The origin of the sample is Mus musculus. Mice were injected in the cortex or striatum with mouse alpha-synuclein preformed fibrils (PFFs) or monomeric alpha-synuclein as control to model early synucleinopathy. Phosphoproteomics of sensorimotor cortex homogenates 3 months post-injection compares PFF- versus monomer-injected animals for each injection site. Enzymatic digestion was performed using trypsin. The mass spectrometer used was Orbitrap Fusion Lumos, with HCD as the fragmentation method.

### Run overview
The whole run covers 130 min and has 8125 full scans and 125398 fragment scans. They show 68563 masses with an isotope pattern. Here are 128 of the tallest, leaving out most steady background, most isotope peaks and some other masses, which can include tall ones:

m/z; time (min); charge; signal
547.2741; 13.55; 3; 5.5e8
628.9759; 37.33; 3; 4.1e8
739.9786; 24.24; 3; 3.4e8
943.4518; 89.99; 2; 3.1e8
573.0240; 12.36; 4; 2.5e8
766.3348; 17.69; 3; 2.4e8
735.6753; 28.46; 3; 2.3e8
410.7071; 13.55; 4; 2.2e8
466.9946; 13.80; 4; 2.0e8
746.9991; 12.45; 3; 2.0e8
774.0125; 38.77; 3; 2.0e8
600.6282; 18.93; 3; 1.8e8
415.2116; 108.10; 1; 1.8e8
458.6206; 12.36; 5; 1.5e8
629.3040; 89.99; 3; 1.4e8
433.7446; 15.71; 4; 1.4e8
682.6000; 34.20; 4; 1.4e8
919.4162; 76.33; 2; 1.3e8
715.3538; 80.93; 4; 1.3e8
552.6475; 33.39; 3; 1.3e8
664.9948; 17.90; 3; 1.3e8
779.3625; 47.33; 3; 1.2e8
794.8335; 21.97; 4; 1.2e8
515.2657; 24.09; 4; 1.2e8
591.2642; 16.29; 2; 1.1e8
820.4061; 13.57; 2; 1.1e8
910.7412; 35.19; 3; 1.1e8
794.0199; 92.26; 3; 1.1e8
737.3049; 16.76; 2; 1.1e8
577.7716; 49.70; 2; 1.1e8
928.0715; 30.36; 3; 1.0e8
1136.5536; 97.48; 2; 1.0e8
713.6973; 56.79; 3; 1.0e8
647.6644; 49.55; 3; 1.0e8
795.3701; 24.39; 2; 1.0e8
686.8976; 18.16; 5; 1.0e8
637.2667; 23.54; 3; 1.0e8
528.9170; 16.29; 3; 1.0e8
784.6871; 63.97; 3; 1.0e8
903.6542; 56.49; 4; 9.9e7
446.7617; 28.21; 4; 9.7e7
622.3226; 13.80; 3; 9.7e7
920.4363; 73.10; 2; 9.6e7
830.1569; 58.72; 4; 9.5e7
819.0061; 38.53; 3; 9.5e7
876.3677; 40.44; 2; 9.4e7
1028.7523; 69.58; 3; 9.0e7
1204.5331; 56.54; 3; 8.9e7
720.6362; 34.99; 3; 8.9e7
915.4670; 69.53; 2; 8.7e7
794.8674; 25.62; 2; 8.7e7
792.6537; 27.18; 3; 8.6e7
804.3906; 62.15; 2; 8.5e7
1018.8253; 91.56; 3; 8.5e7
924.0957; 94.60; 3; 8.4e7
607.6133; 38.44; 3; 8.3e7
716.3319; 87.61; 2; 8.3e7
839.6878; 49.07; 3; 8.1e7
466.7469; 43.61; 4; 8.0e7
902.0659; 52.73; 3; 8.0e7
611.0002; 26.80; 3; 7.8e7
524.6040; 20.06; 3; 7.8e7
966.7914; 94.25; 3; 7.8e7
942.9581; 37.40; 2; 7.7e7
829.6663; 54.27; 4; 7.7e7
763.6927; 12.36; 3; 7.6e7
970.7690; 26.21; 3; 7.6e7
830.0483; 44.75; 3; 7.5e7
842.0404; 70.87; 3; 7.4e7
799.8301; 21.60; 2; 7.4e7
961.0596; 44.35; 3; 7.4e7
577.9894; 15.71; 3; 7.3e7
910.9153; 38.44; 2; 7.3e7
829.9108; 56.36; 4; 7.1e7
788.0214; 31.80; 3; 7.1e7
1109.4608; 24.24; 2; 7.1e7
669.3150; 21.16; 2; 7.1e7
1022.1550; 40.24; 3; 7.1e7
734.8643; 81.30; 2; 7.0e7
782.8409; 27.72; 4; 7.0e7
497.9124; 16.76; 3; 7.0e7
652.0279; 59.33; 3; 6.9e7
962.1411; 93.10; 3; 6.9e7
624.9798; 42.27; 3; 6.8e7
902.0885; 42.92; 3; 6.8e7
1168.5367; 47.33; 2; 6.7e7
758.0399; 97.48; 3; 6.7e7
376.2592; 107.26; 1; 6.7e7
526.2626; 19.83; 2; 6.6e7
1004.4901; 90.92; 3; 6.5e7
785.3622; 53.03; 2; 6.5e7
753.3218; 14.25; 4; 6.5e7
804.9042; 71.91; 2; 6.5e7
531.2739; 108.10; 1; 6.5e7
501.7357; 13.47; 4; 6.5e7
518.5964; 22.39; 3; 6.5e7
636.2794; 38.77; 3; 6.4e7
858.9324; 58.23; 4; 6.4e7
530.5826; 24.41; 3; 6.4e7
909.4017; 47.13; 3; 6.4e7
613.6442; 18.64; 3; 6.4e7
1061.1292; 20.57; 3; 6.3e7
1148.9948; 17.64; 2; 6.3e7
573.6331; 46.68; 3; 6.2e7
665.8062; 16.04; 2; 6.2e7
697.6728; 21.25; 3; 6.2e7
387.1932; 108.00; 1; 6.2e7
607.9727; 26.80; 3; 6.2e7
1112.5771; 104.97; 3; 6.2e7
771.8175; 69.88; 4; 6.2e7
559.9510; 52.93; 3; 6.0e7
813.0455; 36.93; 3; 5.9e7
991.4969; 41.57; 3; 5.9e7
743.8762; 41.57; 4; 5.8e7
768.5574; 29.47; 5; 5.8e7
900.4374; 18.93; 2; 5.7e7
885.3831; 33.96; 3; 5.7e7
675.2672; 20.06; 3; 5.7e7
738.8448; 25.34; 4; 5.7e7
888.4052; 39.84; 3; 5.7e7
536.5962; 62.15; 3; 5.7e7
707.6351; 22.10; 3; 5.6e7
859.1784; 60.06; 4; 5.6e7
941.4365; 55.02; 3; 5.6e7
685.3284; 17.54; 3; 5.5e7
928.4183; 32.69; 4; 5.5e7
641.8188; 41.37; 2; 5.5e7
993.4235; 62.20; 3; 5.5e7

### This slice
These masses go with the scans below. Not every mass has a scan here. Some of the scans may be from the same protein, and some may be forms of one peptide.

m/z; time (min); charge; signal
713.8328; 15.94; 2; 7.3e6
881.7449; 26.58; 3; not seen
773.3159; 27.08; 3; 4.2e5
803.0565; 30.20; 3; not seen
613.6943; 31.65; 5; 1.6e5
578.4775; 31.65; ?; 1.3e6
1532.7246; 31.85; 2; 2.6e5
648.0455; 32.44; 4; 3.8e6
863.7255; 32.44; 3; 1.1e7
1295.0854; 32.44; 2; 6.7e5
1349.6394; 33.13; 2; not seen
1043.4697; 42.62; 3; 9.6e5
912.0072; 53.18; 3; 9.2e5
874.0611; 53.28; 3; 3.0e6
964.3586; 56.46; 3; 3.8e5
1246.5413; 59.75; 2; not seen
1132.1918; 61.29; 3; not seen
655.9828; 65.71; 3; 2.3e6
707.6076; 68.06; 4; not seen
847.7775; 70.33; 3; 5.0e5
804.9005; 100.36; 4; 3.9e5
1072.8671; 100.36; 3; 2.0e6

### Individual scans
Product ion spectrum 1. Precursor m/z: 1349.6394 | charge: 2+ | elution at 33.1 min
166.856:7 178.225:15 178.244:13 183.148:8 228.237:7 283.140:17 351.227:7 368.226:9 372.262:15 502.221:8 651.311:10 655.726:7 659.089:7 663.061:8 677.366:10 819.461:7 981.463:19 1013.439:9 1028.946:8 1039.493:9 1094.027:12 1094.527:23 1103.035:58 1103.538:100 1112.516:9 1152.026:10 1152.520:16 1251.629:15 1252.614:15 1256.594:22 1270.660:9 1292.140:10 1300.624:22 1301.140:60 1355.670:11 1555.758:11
Marked peaks: 283.14 -> b4; 372.26 -> y3; 677.37 -> b8; 1103.04 -> y23-H3PO4²⁺; 1103.54 -> y23-H3PO4²⁺+i; 1152.03 -> y23²⁺; 1152.52 -> y23²⁺+i; 1256.59 -> y13; 1355.67 -> y14
Best match: GGAPLPPSGS[Phospho]KDQAVGAGGEFGGHDKPK (low, 40%) / GGAPLPPS[Phospho]GSKDQAVGAGGEFGGHDKPK (very low, 15%)
Source protein: Vesicular inhibitory amino acid transporter (Slc32a1, O35633), if the peptide is right

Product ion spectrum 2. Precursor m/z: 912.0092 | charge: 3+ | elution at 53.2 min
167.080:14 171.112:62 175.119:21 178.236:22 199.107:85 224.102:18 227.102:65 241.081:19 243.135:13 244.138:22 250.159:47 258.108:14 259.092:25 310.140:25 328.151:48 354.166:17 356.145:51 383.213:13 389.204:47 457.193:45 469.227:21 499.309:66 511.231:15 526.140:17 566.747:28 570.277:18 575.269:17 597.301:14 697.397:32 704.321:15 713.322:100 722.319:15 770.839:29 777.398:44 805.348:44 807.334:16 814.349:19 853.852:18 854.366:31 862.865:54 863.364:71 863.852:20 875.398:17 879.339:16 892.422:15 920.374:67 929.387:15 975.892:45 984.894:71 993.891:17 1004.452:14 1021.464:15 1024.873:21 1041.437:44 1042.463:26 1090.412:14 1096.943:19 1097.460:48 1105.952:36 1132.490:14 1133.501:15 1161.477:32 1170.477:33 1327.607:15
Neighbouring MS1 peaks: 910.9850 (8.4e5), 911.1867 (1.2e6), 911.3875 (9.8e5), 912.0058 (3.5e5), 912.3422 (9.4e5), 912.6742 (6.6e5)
Marked peaks: 171.11 -> a2; 175.12 -> y1; 199.11 -> b2; 244.14 -> y2-H3PO4; 250.16 -> y4-H3PO4²⁺; 310.14 -> b3-H2O; 328.15 -> b3; 356.15 -> internal PEE; 389.20 -> y6-H3PO4²⁺; 457.19 -> b4; 469.23 -> internal PEEL; 499.31 -> y4-H3PO4; 570.28 -> b5; 575.27 -> y9-H3PO4²⁺; 713.32 -> y11-H3PO4²⁺; 770.84 -> y12-H3PO4²⁺; 777.40 -> y6-H3PO4; 814.35 -> b7; 892.42 -> y7-H3PO4; 1021.46 -> y8-H3PO4
Best match: TPEELEDDS[Phospho]DFEQEDYDVRS[Phospho]R (high, 99%)
Source protein: Catenin alpha-2 (Ctnna2, Q61301)

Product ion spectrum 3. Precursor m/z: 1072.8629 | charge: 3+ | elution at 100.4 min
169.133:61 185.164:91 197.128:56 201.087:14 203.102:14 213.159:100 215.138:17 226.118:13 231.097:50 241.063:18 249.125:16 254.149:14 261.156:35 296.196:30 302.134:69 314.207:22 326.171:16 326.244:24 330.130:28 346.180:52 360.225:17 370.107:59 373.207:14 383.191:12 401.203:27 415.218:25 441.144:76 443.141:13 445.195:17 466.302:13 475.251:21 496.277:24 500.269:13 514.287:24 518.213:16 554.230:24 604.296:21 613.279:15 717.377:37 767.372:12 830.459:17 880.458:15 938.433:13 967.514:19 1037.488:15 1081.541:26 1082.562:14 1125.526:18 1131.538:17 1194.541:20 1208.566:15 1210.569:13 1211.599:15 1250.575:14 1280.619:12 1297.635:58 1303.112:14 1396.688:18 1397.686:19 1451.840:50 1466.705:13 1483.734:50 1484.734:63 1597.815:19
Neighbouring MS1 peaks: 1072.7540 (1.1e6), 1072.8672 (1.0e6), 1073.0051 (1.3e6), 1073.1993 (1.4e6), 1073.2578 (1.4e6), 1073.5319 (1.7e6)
Marked peaks: 185.16 -> a2; 213.16 -> b2; 261.16 -> y2; 296.20 -> b3-H2O; 302.13 -> internal TEA; 314.21 -> b3; 330.13 -> internal VDD; 360.23 -> y3; 401.20 -> internal TEAV; 415.22 -> internal LTEA; 445.20 -> internal DDIT; 475.25 -> y4; 496.28 -> b5-H2O; 514.29 -> b5; 604.30 -> y5; 717.38 -> y6; 830.46 -> y7; 967.51 -> y8; 1280.62 -> y11-NH3; 1297.64 -> y11; 1466.71 -> y13-NH3; 1483.73 -> y13; 1484.73 -> y13+i
Best match: VLTEAVDDITSVDDFLSVSENHILEDVNK (fairly high, 90%)
Source protein: Catenin alpha-2 (Ctnna2, Q61301)

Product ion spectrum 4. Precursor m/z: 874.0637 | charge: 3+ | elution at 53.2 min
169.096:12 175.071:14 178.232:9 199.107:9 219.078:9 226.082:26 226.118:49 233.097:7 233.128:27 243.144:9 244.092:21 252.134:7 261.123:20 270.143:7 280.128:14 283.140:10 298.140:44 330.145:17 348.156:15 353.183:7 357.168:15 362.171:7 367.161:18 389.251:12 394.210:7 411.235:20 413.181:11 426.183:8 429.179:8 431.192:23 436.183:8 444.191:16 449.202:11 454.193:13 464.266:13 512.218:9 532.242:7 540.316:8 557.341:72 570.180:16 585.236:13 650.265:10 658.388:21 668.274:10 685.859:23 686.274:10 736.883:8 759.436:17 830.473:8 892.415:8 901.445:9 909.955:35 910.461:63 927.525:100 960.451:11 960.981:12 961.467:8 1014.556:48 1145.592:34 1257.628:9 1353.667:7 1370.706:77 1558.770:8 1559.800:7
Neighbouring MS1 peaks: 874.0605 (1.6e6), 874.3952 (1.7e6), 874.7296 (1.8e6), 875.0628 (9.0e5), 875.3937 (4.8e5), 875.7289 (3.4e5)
Marked peaks: 169.10 -> internal PA; 175.07 -> b2; 199.11 -> internal TP; 219.08 -> internal MS; 226.12 -> internal PQ; 233.10 -> internal MT; 233.13 -> internal PY-CO; 243.14 -> internal NK; 244.09 -> b3-H3PO4; 252.13 -> internal PAT-H2O; 261.12 -> internal PY; 270.14 -> internal PAT; 283.14 -> internal PAN; 330.15 -> internal MTP; 348.16 -> internal PYS; 362.17 -> internal TPY; 389.25 -> y3; 411.24 -> internal PANK; 444.19 -> internal PQMS; 449.20 -> internal TPYS; 464.27 -> y9²⁺; 540.32 -> y5-NH3; 557.34 -> y5; 570.18 -> b5; 658.39 -> y6; 685.86 -> y13²⁺; 759.44 -> y7; 830.47 -> y8; 901.45 -> y17-NH3²⁺; 909.96 -> y17²⁺; 910.46 -> y17²⁺+i; 927.53 -> y9; 1014.56 -> y10; 1145.59 -> y11; 1370.71 -> y13
Best match: SSS[Phospho]LDMTPYSTPQMSPATTPANKK (medium, 75%) / SSSLDMT[Phospho]PYSTPQMSPATTPANKK (very low, 15%) / SS[Phospho]SLDMTPYSTPQMSPATTPANKK (very low, 5%) / S[Phospho]SSLDMTPYSTPQMSPATTPANKK (very low, 5%)
Source protein: GTPase-activating protein and VPS9 domain-containing protein 1 (Gapvd1, Q6PAR5)

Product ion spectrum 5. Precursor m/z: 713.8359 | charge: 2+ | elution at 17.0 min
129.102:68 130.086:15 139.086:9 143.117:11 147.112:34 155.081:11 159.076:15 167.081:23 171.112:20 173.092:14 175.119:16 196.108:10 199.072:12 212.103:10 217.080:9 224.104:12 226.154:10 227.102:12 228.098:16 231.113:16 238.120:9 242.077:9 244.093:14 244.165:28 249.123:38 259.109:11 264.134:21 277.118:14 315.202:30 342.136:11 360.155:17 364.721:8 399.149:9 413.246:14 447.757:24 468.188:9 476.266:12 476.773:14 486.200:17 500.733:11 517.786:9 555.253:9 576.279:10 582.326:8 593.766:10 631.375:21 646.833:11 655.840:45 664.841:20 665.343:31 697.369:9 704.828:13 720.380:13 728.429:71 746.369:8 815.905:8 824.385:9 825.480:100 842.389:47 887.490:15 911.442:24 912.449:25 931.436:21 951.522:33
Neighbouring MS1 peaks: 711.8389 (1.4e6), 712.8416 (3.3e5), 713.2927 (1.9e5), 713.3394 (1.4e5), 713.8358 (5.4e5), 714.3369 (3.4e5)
Marked peaks: 129.10 -> y1-H2O; 130.09 -> y1-NH3; 147.11 -> y1; 249.12 -> a2; 259.11 -> b2-H2O; 277.12 -> b2; 360.16 -> b3-H2O; 364.72 -> y7²⁺; 413.25 -> y8²⁺; 447.76 -> y9-H3PO4²⁺; 476.27 -> y10-H3PO4²⁺; 582.33 -> internal PPSATK; 631.38 -> y6; 664.84 -> p-H3PO4²⁺; 665.34 -> p-H3PO4²⁺+i; 704.83 -> p-H2O²⁺; 728.43 -> y7; 825.48 -> y8; 951.52 -> y10-H3PO4
Best match: EFTGS[Phospho]PPPSATKK (high, 99%)
Source protein: TBC1 domain family member 5 (Tbc1d5, Q80XQ2)

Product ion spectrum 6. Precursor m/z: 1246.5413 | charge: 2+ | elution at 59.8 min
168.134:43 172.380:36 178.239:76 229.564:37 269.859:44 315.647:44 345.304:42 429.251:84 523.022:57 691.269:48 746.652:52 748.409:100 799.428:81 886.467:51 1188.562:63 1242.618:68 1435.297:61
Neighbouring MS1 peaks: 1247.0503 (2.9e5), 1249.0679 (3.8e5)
Marked peaks: 429.25 -> y4; 799.43 -> y8; 886.47 -> y9; 1242.62 -> y12
Best match: S[Phospho]SSLDMTPYSTPQMSPATTPANK (very low, 10%) / SSSLDMTPY[Phospho]STPQMSPATTPANK (very low, 10%) / SSSLDMT[Phospho]PYSTPQMSPATTPANK (very low, 10%) / SSSLDMTPYST[Phospho]PQMSPATTPANK (very low, 10%)
Source protein: GTPase-activating protein and VPS9 domain-containing protein 1 (Gapvd1, Q6PAR5), if the peptide is right

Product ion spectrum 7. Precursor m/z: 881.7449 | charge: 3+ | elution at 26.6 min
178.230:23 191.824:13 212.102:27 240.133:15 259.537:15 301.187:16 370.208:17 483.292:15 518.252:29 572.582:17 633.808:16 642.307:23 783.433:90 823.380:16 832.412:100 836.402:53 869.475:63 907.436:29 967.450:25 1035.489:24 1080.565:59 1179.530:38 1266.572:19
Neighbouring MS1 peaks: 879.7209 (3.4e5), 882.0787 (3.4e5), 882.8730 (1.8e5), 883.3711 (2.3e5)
Marked peaks: 212.10 -> internal PN; 301.19 -> y3; 370.21 -> y4-H3PO4; 483.29 -> y5-H3PO4; 518.25 -> b9²⁺; 836.40 -> b7; 869.48 -> y9-H3PO4; 907.44 -> b8; 967.45 -> y9; 1035.49 -> b9; 1080.57 -> y11-H3PO4; 1266.57 -> b12
Best match: REHANIDAQSGSQAPNPSTTIS[Phospho]PGK (fairly high, 90%)
Source protein: NAD-dependent protein deacetylase sirtuin-2 (Sirt2, Q8VDQ8)

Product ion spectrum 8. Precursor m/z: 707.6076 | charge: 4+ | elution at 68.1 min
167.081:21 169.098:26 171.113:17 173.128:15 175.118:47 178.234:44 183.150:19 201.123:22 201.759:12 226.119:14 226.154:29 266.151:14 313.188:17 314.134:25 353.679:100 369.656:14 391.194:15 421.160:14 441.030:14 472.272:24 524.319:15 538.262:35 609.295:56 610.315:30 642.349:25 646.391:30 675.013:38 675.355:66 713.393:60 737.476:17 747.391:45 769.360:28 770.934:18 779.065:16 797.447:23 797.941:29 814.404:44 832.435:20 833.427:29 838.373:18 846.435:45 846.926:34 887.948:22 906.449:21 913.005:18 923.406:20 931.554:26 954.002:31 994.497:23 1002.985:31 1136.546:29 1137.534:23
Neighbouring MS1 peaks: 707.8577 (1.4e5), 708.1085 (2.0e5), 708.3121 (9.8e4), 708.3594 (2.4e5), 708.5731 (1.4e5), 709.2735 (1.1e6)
Marked peaks: 175.12 -> y1; 313.19 -> internal VNV; 353.68 -> y6²⁺; 391.19 -> y3; 524.32 -> b5-H2O; 538.26 -> y4; 609.30 -> y5; 675.01 -> b18³⁺; 713.39 -> b13-H3PO4²⁺; 797.45 -> b15-H3PO4²⁺; 797.94 -> b15-H3PO4²⁺+i; 846.44 -> b15²⁺; 887.95 -> b16-H2O²⁺; 1002.99 -> b18-H2O²⁺; 1136.55 -> y10
Best match: KVNVTVDYIRPAS[Phospho]PATETVPAFSER (low, 45%) / KVNVT[Phospho]VDYIRPASPATETVPAFSER (low, 40%) / KVNVTVDY[Phospho]IRPASPATETVPAFSER (very low, 5%)
Source protein: Staphylococcal nuclease domain-containing protein 1 (Snd1, Q78PY7)

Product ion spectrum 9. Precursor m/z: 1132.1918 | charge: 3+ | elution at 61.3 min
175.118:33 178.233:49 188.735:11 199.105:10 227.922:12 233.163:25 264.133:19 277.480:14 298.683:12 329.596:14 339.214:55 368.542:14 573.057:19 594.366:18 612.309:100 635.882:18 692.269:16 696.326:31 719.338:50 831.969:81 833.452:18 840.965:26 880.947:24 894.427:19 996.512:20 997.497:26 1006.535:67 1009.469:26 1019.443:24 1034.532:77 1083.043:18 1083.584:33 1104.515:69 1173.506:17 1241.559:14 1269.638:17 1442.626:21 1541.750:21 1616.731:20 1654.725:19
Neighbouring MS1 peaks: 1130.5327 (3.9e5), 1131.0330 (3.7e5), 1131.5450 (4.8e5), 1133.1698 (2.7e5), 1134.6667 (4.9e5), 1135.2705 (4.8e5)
Marked peaks: none
Best match: unidentified

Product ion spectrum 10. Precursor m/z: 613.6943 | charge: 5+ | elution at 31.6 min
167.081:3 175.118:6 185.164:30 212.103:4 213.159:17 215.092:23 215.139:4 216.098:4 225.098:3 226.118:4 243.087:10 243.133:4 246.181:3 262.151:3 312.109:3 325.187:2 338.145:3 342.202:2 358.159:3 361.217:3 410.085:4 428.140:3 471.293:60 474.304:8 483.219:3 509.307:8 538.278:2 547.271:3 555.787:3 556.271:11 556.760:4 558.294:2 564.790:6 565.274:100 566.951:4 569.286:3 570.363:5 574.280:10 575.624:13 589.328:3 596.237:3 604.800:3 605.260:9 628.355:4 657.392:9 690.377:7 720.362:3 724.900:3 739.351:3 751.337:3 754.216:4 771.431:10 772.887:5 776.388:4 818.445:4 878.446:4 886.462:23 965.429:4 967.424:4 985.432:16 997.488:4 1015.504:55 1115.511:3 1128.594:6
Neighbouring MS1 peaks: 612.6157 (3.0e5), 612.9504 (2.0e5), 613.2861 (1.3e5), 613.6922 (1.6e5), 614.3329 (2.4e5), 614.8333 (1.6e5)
Marked peaks: 338.15 -> b3; 509.31 -> y5; 565.27 -> b5; 751.34 -> b7; 772.89 -> y15²⁺
Best match: EHANIDAQSGSQAPNPSTTIS[Phospho]PGKSPPPAK (very low, 25%) / EHANIDAQSGSQAPNPSTTISPGKS[Phospho]PPPAK (very low, 15%) / EHANIDAQSGSQAPNPS[Phospho]TTISPGKSPPPAK (very low, 10%) / EHANIDAQSGSQAPNPSTT[Phospho]ISPGKSPPPAK (very low, 5%)
Source protein: NAD-dependent protein deacetylase sirtuin-2 (Sirt2, Q8VDQ8), if the peptide is right
Apparently also in the isolation window: VLEDNSVPQVK, charge 2, m/z 614.33; its peaks: 213.16 -> b2; 246.18 -> y2; 342.20 -> b3; 471.29 -> y4; 570.36 -> y5; 657.39 -> y6; 771.43 -> y7; 886.46 -> y8; 1015.50 -> y9; 1128.59 -> y10

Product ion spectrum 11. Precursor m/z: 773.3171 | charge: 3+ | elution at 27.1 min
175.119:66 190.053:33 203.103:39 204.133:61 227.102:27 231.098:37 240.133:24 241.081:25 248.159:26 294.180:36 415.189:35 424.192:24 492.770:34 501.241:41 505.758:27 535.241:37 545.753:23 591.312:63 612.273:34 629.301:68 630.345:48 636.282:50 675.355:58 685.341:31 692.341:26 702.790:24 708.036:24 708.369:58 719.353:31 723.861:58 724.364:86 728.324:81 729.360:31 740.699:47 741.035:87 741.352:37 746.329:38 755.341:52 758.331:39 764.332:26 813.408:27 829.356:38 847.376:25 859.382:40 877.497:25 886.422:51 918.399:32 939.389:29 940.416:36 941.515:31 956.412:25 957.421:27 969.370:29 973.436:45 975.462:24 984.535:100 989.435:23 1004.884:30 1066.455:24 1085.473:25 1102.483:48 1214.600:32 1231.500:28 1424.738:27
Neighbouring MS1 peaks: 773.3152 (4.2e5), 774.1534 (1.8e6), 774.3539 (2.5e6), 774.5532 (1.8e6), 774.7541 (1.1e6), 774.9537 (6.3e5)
Marked peaks: 175.12 -> y1; 190.05 -> b1; 415.19 -> y3-NH3; 424.19 -> b7²⁺; 501.24 -> y4-H3PO4; 629.30 -> y5-H3PO4; 728.32 -> b6-H2O; 746.33 -> b6; 758.33 -> y6-H3PO4; 829.36 -> b7-H2O; 847.38 -> b7; 859.38 -> y7-H3PO4; 918.40 -> b8; 973.44 -> y8-H3PO4; 989.44 -> b9; 1102.48 -> y9-H3PO4; 1231.50 -> y10-H3PO4
Best match: [Acetyl]-M[Oxidation]KPAMETAAEENTEQS[Phospho]QER (high, 99%)
Source protein: Neuronal membrane glycoprotein M6-b (Gpm6b, P35803)

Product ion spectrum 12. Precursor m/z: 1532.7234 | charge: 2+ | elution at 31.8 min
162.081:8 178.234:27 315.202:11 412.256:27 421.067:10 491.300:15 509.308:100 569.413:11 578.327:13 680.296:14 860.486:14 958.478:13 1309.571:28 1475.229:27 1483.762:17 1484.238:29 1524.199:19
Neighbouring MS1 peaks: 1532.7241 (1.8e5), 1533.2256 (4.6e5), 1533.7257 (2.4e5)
Marked peaks: 315.20 -> y3; 412.26 -> y4; 509.31 -> y5; 578.33 -> y6-H3PO4; 680.30 -> b6; 958.48 -> y9; 1309.57 -> b13; 1524.20 -> p-NH3²⁺
Best match: EHANIDAQSGSQAPNPSTTISPGKS[Phospho]PPPAK (low, 60%)
Source protein: NAD-dependent protein deacetylase sirtuin-2 (Sirt2, Q8VDQ8), if the peptide is right

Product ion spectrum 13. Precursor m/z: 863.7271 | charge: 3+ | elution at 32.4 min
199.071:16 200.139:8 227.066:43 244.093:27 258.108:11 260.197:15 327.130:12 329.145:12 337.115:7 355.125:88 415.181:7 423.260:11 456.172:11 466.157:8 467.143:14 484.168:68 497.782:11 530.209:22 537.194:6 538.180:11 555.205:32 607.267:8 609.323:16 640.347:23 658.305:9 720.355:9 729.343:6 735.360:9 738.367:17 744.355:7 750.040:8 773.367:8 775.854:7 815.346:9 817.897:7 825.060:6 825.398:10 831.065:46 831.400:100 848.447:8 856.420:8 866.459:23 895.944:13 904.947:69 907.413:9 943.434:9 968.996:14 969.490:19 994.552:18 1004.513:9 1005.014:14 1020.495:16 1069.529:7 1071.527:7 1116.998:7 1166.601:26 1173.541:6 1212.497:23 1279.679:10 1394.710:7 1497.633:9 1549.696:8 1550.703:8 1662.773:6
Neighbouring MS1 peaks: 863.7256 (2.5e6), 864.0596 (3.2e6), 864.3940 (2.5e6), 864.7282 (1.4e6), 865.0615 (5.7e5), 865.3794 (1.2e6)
Marked peaks: 200.14 -> internal AK; 227.07 -> b2-H3PO4; 244.09 -> internal DQ; 258.11 -> internal QE; 260.20 -> y2; 329.15 -> internal QEA; 355.13 -> b3-H3PO4; 415.18 -> internal PSTE; 423.26 -> y3; 484.17 -> b4-H3PO4; 497.78 -> y8²⁺; 530.21 -> internal PSTED; 555.21 -> b5-H3PO4; 609.32 -> y5; 640.35 -> y11²⁺; 720.36 -> y6-H2O; 738.37 -> y6; 831.07 -> p-H3PO4³⁺; 831.40 -> p-H3PO4³⁺+i; 848.45 -> y7-H2O; 856.42 -> y15²⁺; 866.46 -> y7; 895.94 -> y16-H2O²⁺; 904.95 -> y16²⁺; 969.00 -> y17²⁺; 969.49 -> y17²⁺+i; 994.55 -> y8; 1004.51 -> y18²⁺; 1005.01 -> y18²⁺+i; 1166.60 -> y10; 1212.50 -> b11-H3PO4; 1279.68 -> y11; 1394.71 -> y12; 1497.63 -> b14-H3PO4
Best match: [Acetyl]-S[Phospho]DQEAKPSTEDLGDKKEGEYIK (high, 99%)
Source protein: Small ubiquitin-related modifier 1 (Sumo1, P63166)

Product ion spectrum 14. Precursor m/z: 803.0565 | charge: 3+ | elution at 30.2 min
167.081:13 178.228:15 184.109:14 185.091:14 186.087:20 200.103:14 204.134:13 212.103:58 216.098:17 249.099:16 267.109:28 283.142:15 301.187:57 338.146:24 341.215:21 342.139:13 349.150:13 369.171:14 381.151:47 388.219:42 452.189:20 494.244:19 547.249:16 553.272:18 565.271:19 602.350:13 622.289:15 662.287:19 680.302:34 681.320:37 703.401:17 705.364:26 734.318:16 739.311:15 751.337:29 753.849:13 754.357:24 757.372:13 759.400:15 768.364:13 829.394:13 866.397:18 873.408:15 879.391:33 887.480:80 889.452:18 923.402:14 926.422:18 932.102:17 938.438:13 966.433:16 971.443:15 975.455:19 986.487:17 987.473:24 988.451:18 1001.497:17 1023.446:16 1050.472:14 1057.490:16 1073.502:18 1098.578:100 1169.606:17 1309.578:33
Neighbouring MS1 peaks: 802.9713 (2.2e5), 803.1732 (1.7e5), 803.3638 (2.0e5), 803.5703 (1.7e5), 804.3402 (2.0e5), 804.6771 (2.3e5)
Marked peaks: 167.08 -> internal PS-H2O; 184.11 -> internal PN-CO; 185.09 -> internal PS; 186.09 -> internal AN; 200.10 -> internal AQ; 204.13 -> y2; 212.10 -> internal PN; 216.10 -> internal QS; 249.10 -> b2-H2O; 267.11 -> b2; 283.14 -> b5²⁺; 301.19 -> y3; 338.15 -> b3; 388.22 -> y4; 452.19 -> b4; 565.27 -> b5; 602.35 -> y6; 662.29 -> b6-H2O; 680.30 -> b6; 703.40 -> y7; 734.32 -> b7-NH3; 751.34 -> b7; 879.39 -> b8; 887.48 -> y9; 938.44 -> a9; 966.43 -> b9; 1023.45 -> b10; 1098.58 -> y11; 1169.61 -> y12; 1309.58 -> b13
Best match: EHANIDAQSGSQAPNPSTTISPGK (high, 99%)
Source protein: NAD-dependent protein deacetylase sirtuin-2 (Sirt2, Q8VDQ8)

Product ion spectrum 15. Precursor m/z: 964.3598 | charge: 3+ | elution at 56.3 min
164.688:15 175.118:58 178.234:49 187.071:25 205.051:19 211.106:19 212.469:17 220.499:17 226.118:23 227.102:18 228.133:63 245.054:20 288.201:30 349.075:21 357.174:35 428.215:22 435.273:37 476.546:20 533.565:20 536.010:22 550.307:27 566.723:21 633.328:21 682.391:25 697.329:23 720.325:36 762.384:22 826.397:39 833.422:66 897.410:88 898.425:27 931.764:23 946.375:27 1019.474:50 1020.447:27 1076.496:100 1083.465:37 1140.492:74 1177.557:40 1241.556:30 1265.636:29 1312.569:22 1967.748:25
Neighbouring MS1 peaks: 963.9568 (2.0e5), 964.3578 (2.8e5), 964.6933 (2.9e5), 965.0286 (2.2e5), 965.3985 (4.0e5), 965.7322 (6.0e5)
Marked peaks: 175.12 -> y1; 187.07 -> internal EG; 211.11 -> b2-NH3; 228.13 -> b2; 288.20 -> y2; 357.17 -> b3; 428.22 -> b4; 435.27 -> y3; 697.33 -> y5; 897.41 -> y7; 1019.47 -> y9-CH4SO; 1076.50 -> y10-CH4SO; 1083.47 -> y9; 1140.49 -> y10; 1241.56 -> y11; 1312.57 -> y12
Best match: VQEAQDS[Phospho]DS[Phospho]DTEGGATGGEAEM[Oxidation]DFLR (very low, 35%) / VQEAQDS[Phospho]DSDT[Phospho]EGGATGGEAEM[Oxidation]DFLR (very low, 30%) / VQEAQDSDS[Phospho]DT[Phospho]EGGATGGEAEM[Oxidation]DFLR (very low, 30%)
Source protein: NAD-dependent protein deacetylase sirtuin-2 (Sirt2, Q8VDQ8)

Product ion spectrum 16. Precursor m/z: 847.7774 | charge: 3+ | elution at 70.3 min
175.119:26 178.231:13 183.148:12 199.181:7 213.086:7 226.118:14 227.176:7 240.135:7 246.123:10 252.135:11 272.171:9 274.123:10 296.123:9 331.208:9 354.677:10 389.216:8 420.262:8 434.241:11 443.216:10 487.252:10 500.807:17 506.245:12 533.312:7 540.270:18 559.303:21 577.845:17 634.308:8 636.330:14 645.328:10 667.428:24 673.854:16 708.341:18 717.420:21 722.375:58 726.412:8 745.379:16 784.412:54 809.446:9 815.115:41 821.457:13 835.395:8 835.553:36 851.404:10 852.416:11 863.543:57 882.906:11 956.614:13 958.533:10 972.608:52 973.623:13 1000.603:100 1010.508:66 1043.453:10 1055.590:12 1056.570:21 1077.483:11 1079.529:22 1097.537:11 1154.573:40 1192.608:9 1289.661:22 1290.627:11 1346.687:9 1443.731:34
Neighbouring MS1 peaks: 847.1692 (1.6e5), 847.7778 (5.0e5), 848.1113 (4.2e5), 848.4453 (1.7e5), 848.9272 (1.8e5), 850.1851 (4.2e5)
Marked peaks: 175.12 -> y1; 199.18 -> internal II-CO; 226.12 -> internal PQ; 227.18 -> internal II; 252.14 -> internal PGP; 331.21 -> y3; 500.81 -> b9²⁺; 540.27 -> y10-H3PO4²⁺; 559.30 -> y5; 577.85 -> b11²⁺; 645.33 -> y12-H3PO4²⁺; 667.43 -> b6; 673.85 -> y13-H3PO4²⁺; 717.42 -> b14-H3PO4²⁺; 722.38 -> y14-H3PO4²⁺; 784.41 -> y7; 815.12 -> p-H3PO4³⁺; 835.55 -> a8; 863.54 -> b8; 972.61 -> a9; 1000.60 -> b9; 1010.51 -> y9; 1079.53 -> y10-H3PO4; 1097.54 -> b20-NH3²⁺; 1192.61 -> y11-H3PO4; 1289.66 -> y12-H3PO4; 1346.69 -> y13-H3PO4; 1443.73 -> y14-H3PO4
Best match: RIINLGPVHPGPLS[Phospho]PEPQPMGVR (high, 99%)
Source protein: Type 1 phosphatidylinositol 4,5-bisphosphate 4-phosphatase (Pip4p1, Q3TWL2)

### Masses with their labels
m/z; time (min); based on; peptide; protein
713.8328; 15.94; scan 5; EFTGS[Phospho]PPPSATKK; Tbc1d5
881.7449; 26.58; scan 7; REHANIDAQSGSQAPNPSTTIS[Phospho]PGK; Sirt2
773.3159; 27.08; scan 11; [Acetyl]-M[Oxidation]KPAMETAAEENTEQS[Phospho]QER; Gpm6b
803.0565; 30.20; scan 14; EHANIDAQSGSQAPNPSTTISPGK; Sirt2
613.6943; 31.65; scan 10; EHANIDAQSGSQAPNPSTTIS[Phospho]PGKSPPPAK (only a guess); Sirt2, if the peptide is right
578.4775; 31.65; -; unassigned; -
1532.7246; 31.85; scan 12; EHANIDAQSGSQAPNPSTTISPGKS[Phospho]PPPAK (uncertain); Sirt2, if the peptide is right
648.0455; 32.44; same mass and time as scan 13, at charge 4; [Acetyl]-S[Phospho]DQEAKPSTEDLGDKKEGEYIK; Sumo1
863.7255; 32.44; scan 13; [Acetyl]-S[Phospho]DQEAKPSTEDLGDKKEGEYIK; Sumo1
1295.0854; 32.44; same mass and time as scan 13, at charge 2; [Acetyl]-S[Phospho]DQEAKPSTEDLGDKKEGEYIK; Sumo1
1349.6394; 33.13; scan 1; GGAPLPPSGS[Phospho]KDQAVGAGGEFGGHDKPK (only a guess); Slc32a1, if the peptide is right
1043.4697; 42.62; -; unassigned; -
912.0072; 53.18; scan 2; TPEELEDDS[Phospho]DFEQEDYDVRS[Phospho]R; Ctnna2
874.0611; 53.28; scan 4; SSS[Phospho]LDMTPYSTPQMSPATTPANKK (site uncertain); Gapvd1
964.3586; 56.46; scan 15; VQEAQDS[Phospho]DS[Phospho]DTEGGATGGEAEM[Oxidation]DFLR (site uncertain); Sirt2
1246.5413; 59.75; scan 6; S[Phospho]SSLDMTPYSTPQMSPATTPANK (only a guess); Gapvd1, if the peptide is right
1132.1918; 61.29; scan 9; unassigned; -
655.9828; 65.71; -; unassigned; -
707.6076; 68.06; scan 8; KVNVTVDYIRPAS[Phospho]PATETVPAFSER (site uncertain); Snd1
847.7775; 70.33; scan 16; RIINLGPVHPGPLS[Phospho]PEPQPMGVR; Pip4p1
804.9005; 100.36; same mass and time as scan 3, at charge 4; VLTEAVDDITSVDDFLSVSENHILEDVNK; Ctnna2
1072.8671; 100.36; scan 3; VLTEAVDDITSVDDFLSVSENHILEDVNK; Ctnna2

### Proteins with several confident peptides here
- Scans 2 and 3: 2 peptides of Catenin alpha-2 (Ctnna2, Q61301). These scans cover residues 495-523 and 632-652 of its 953 residues.
- Scans 7, 14 and 15: 3 peptides of NAD-dependent protein deacetylase sirtuin-2 (Sirt2, Q8VDQ8). These scans cover residues 17-42 and 347-371 of its 389 residues. Scans 10 and 12 may belong here too.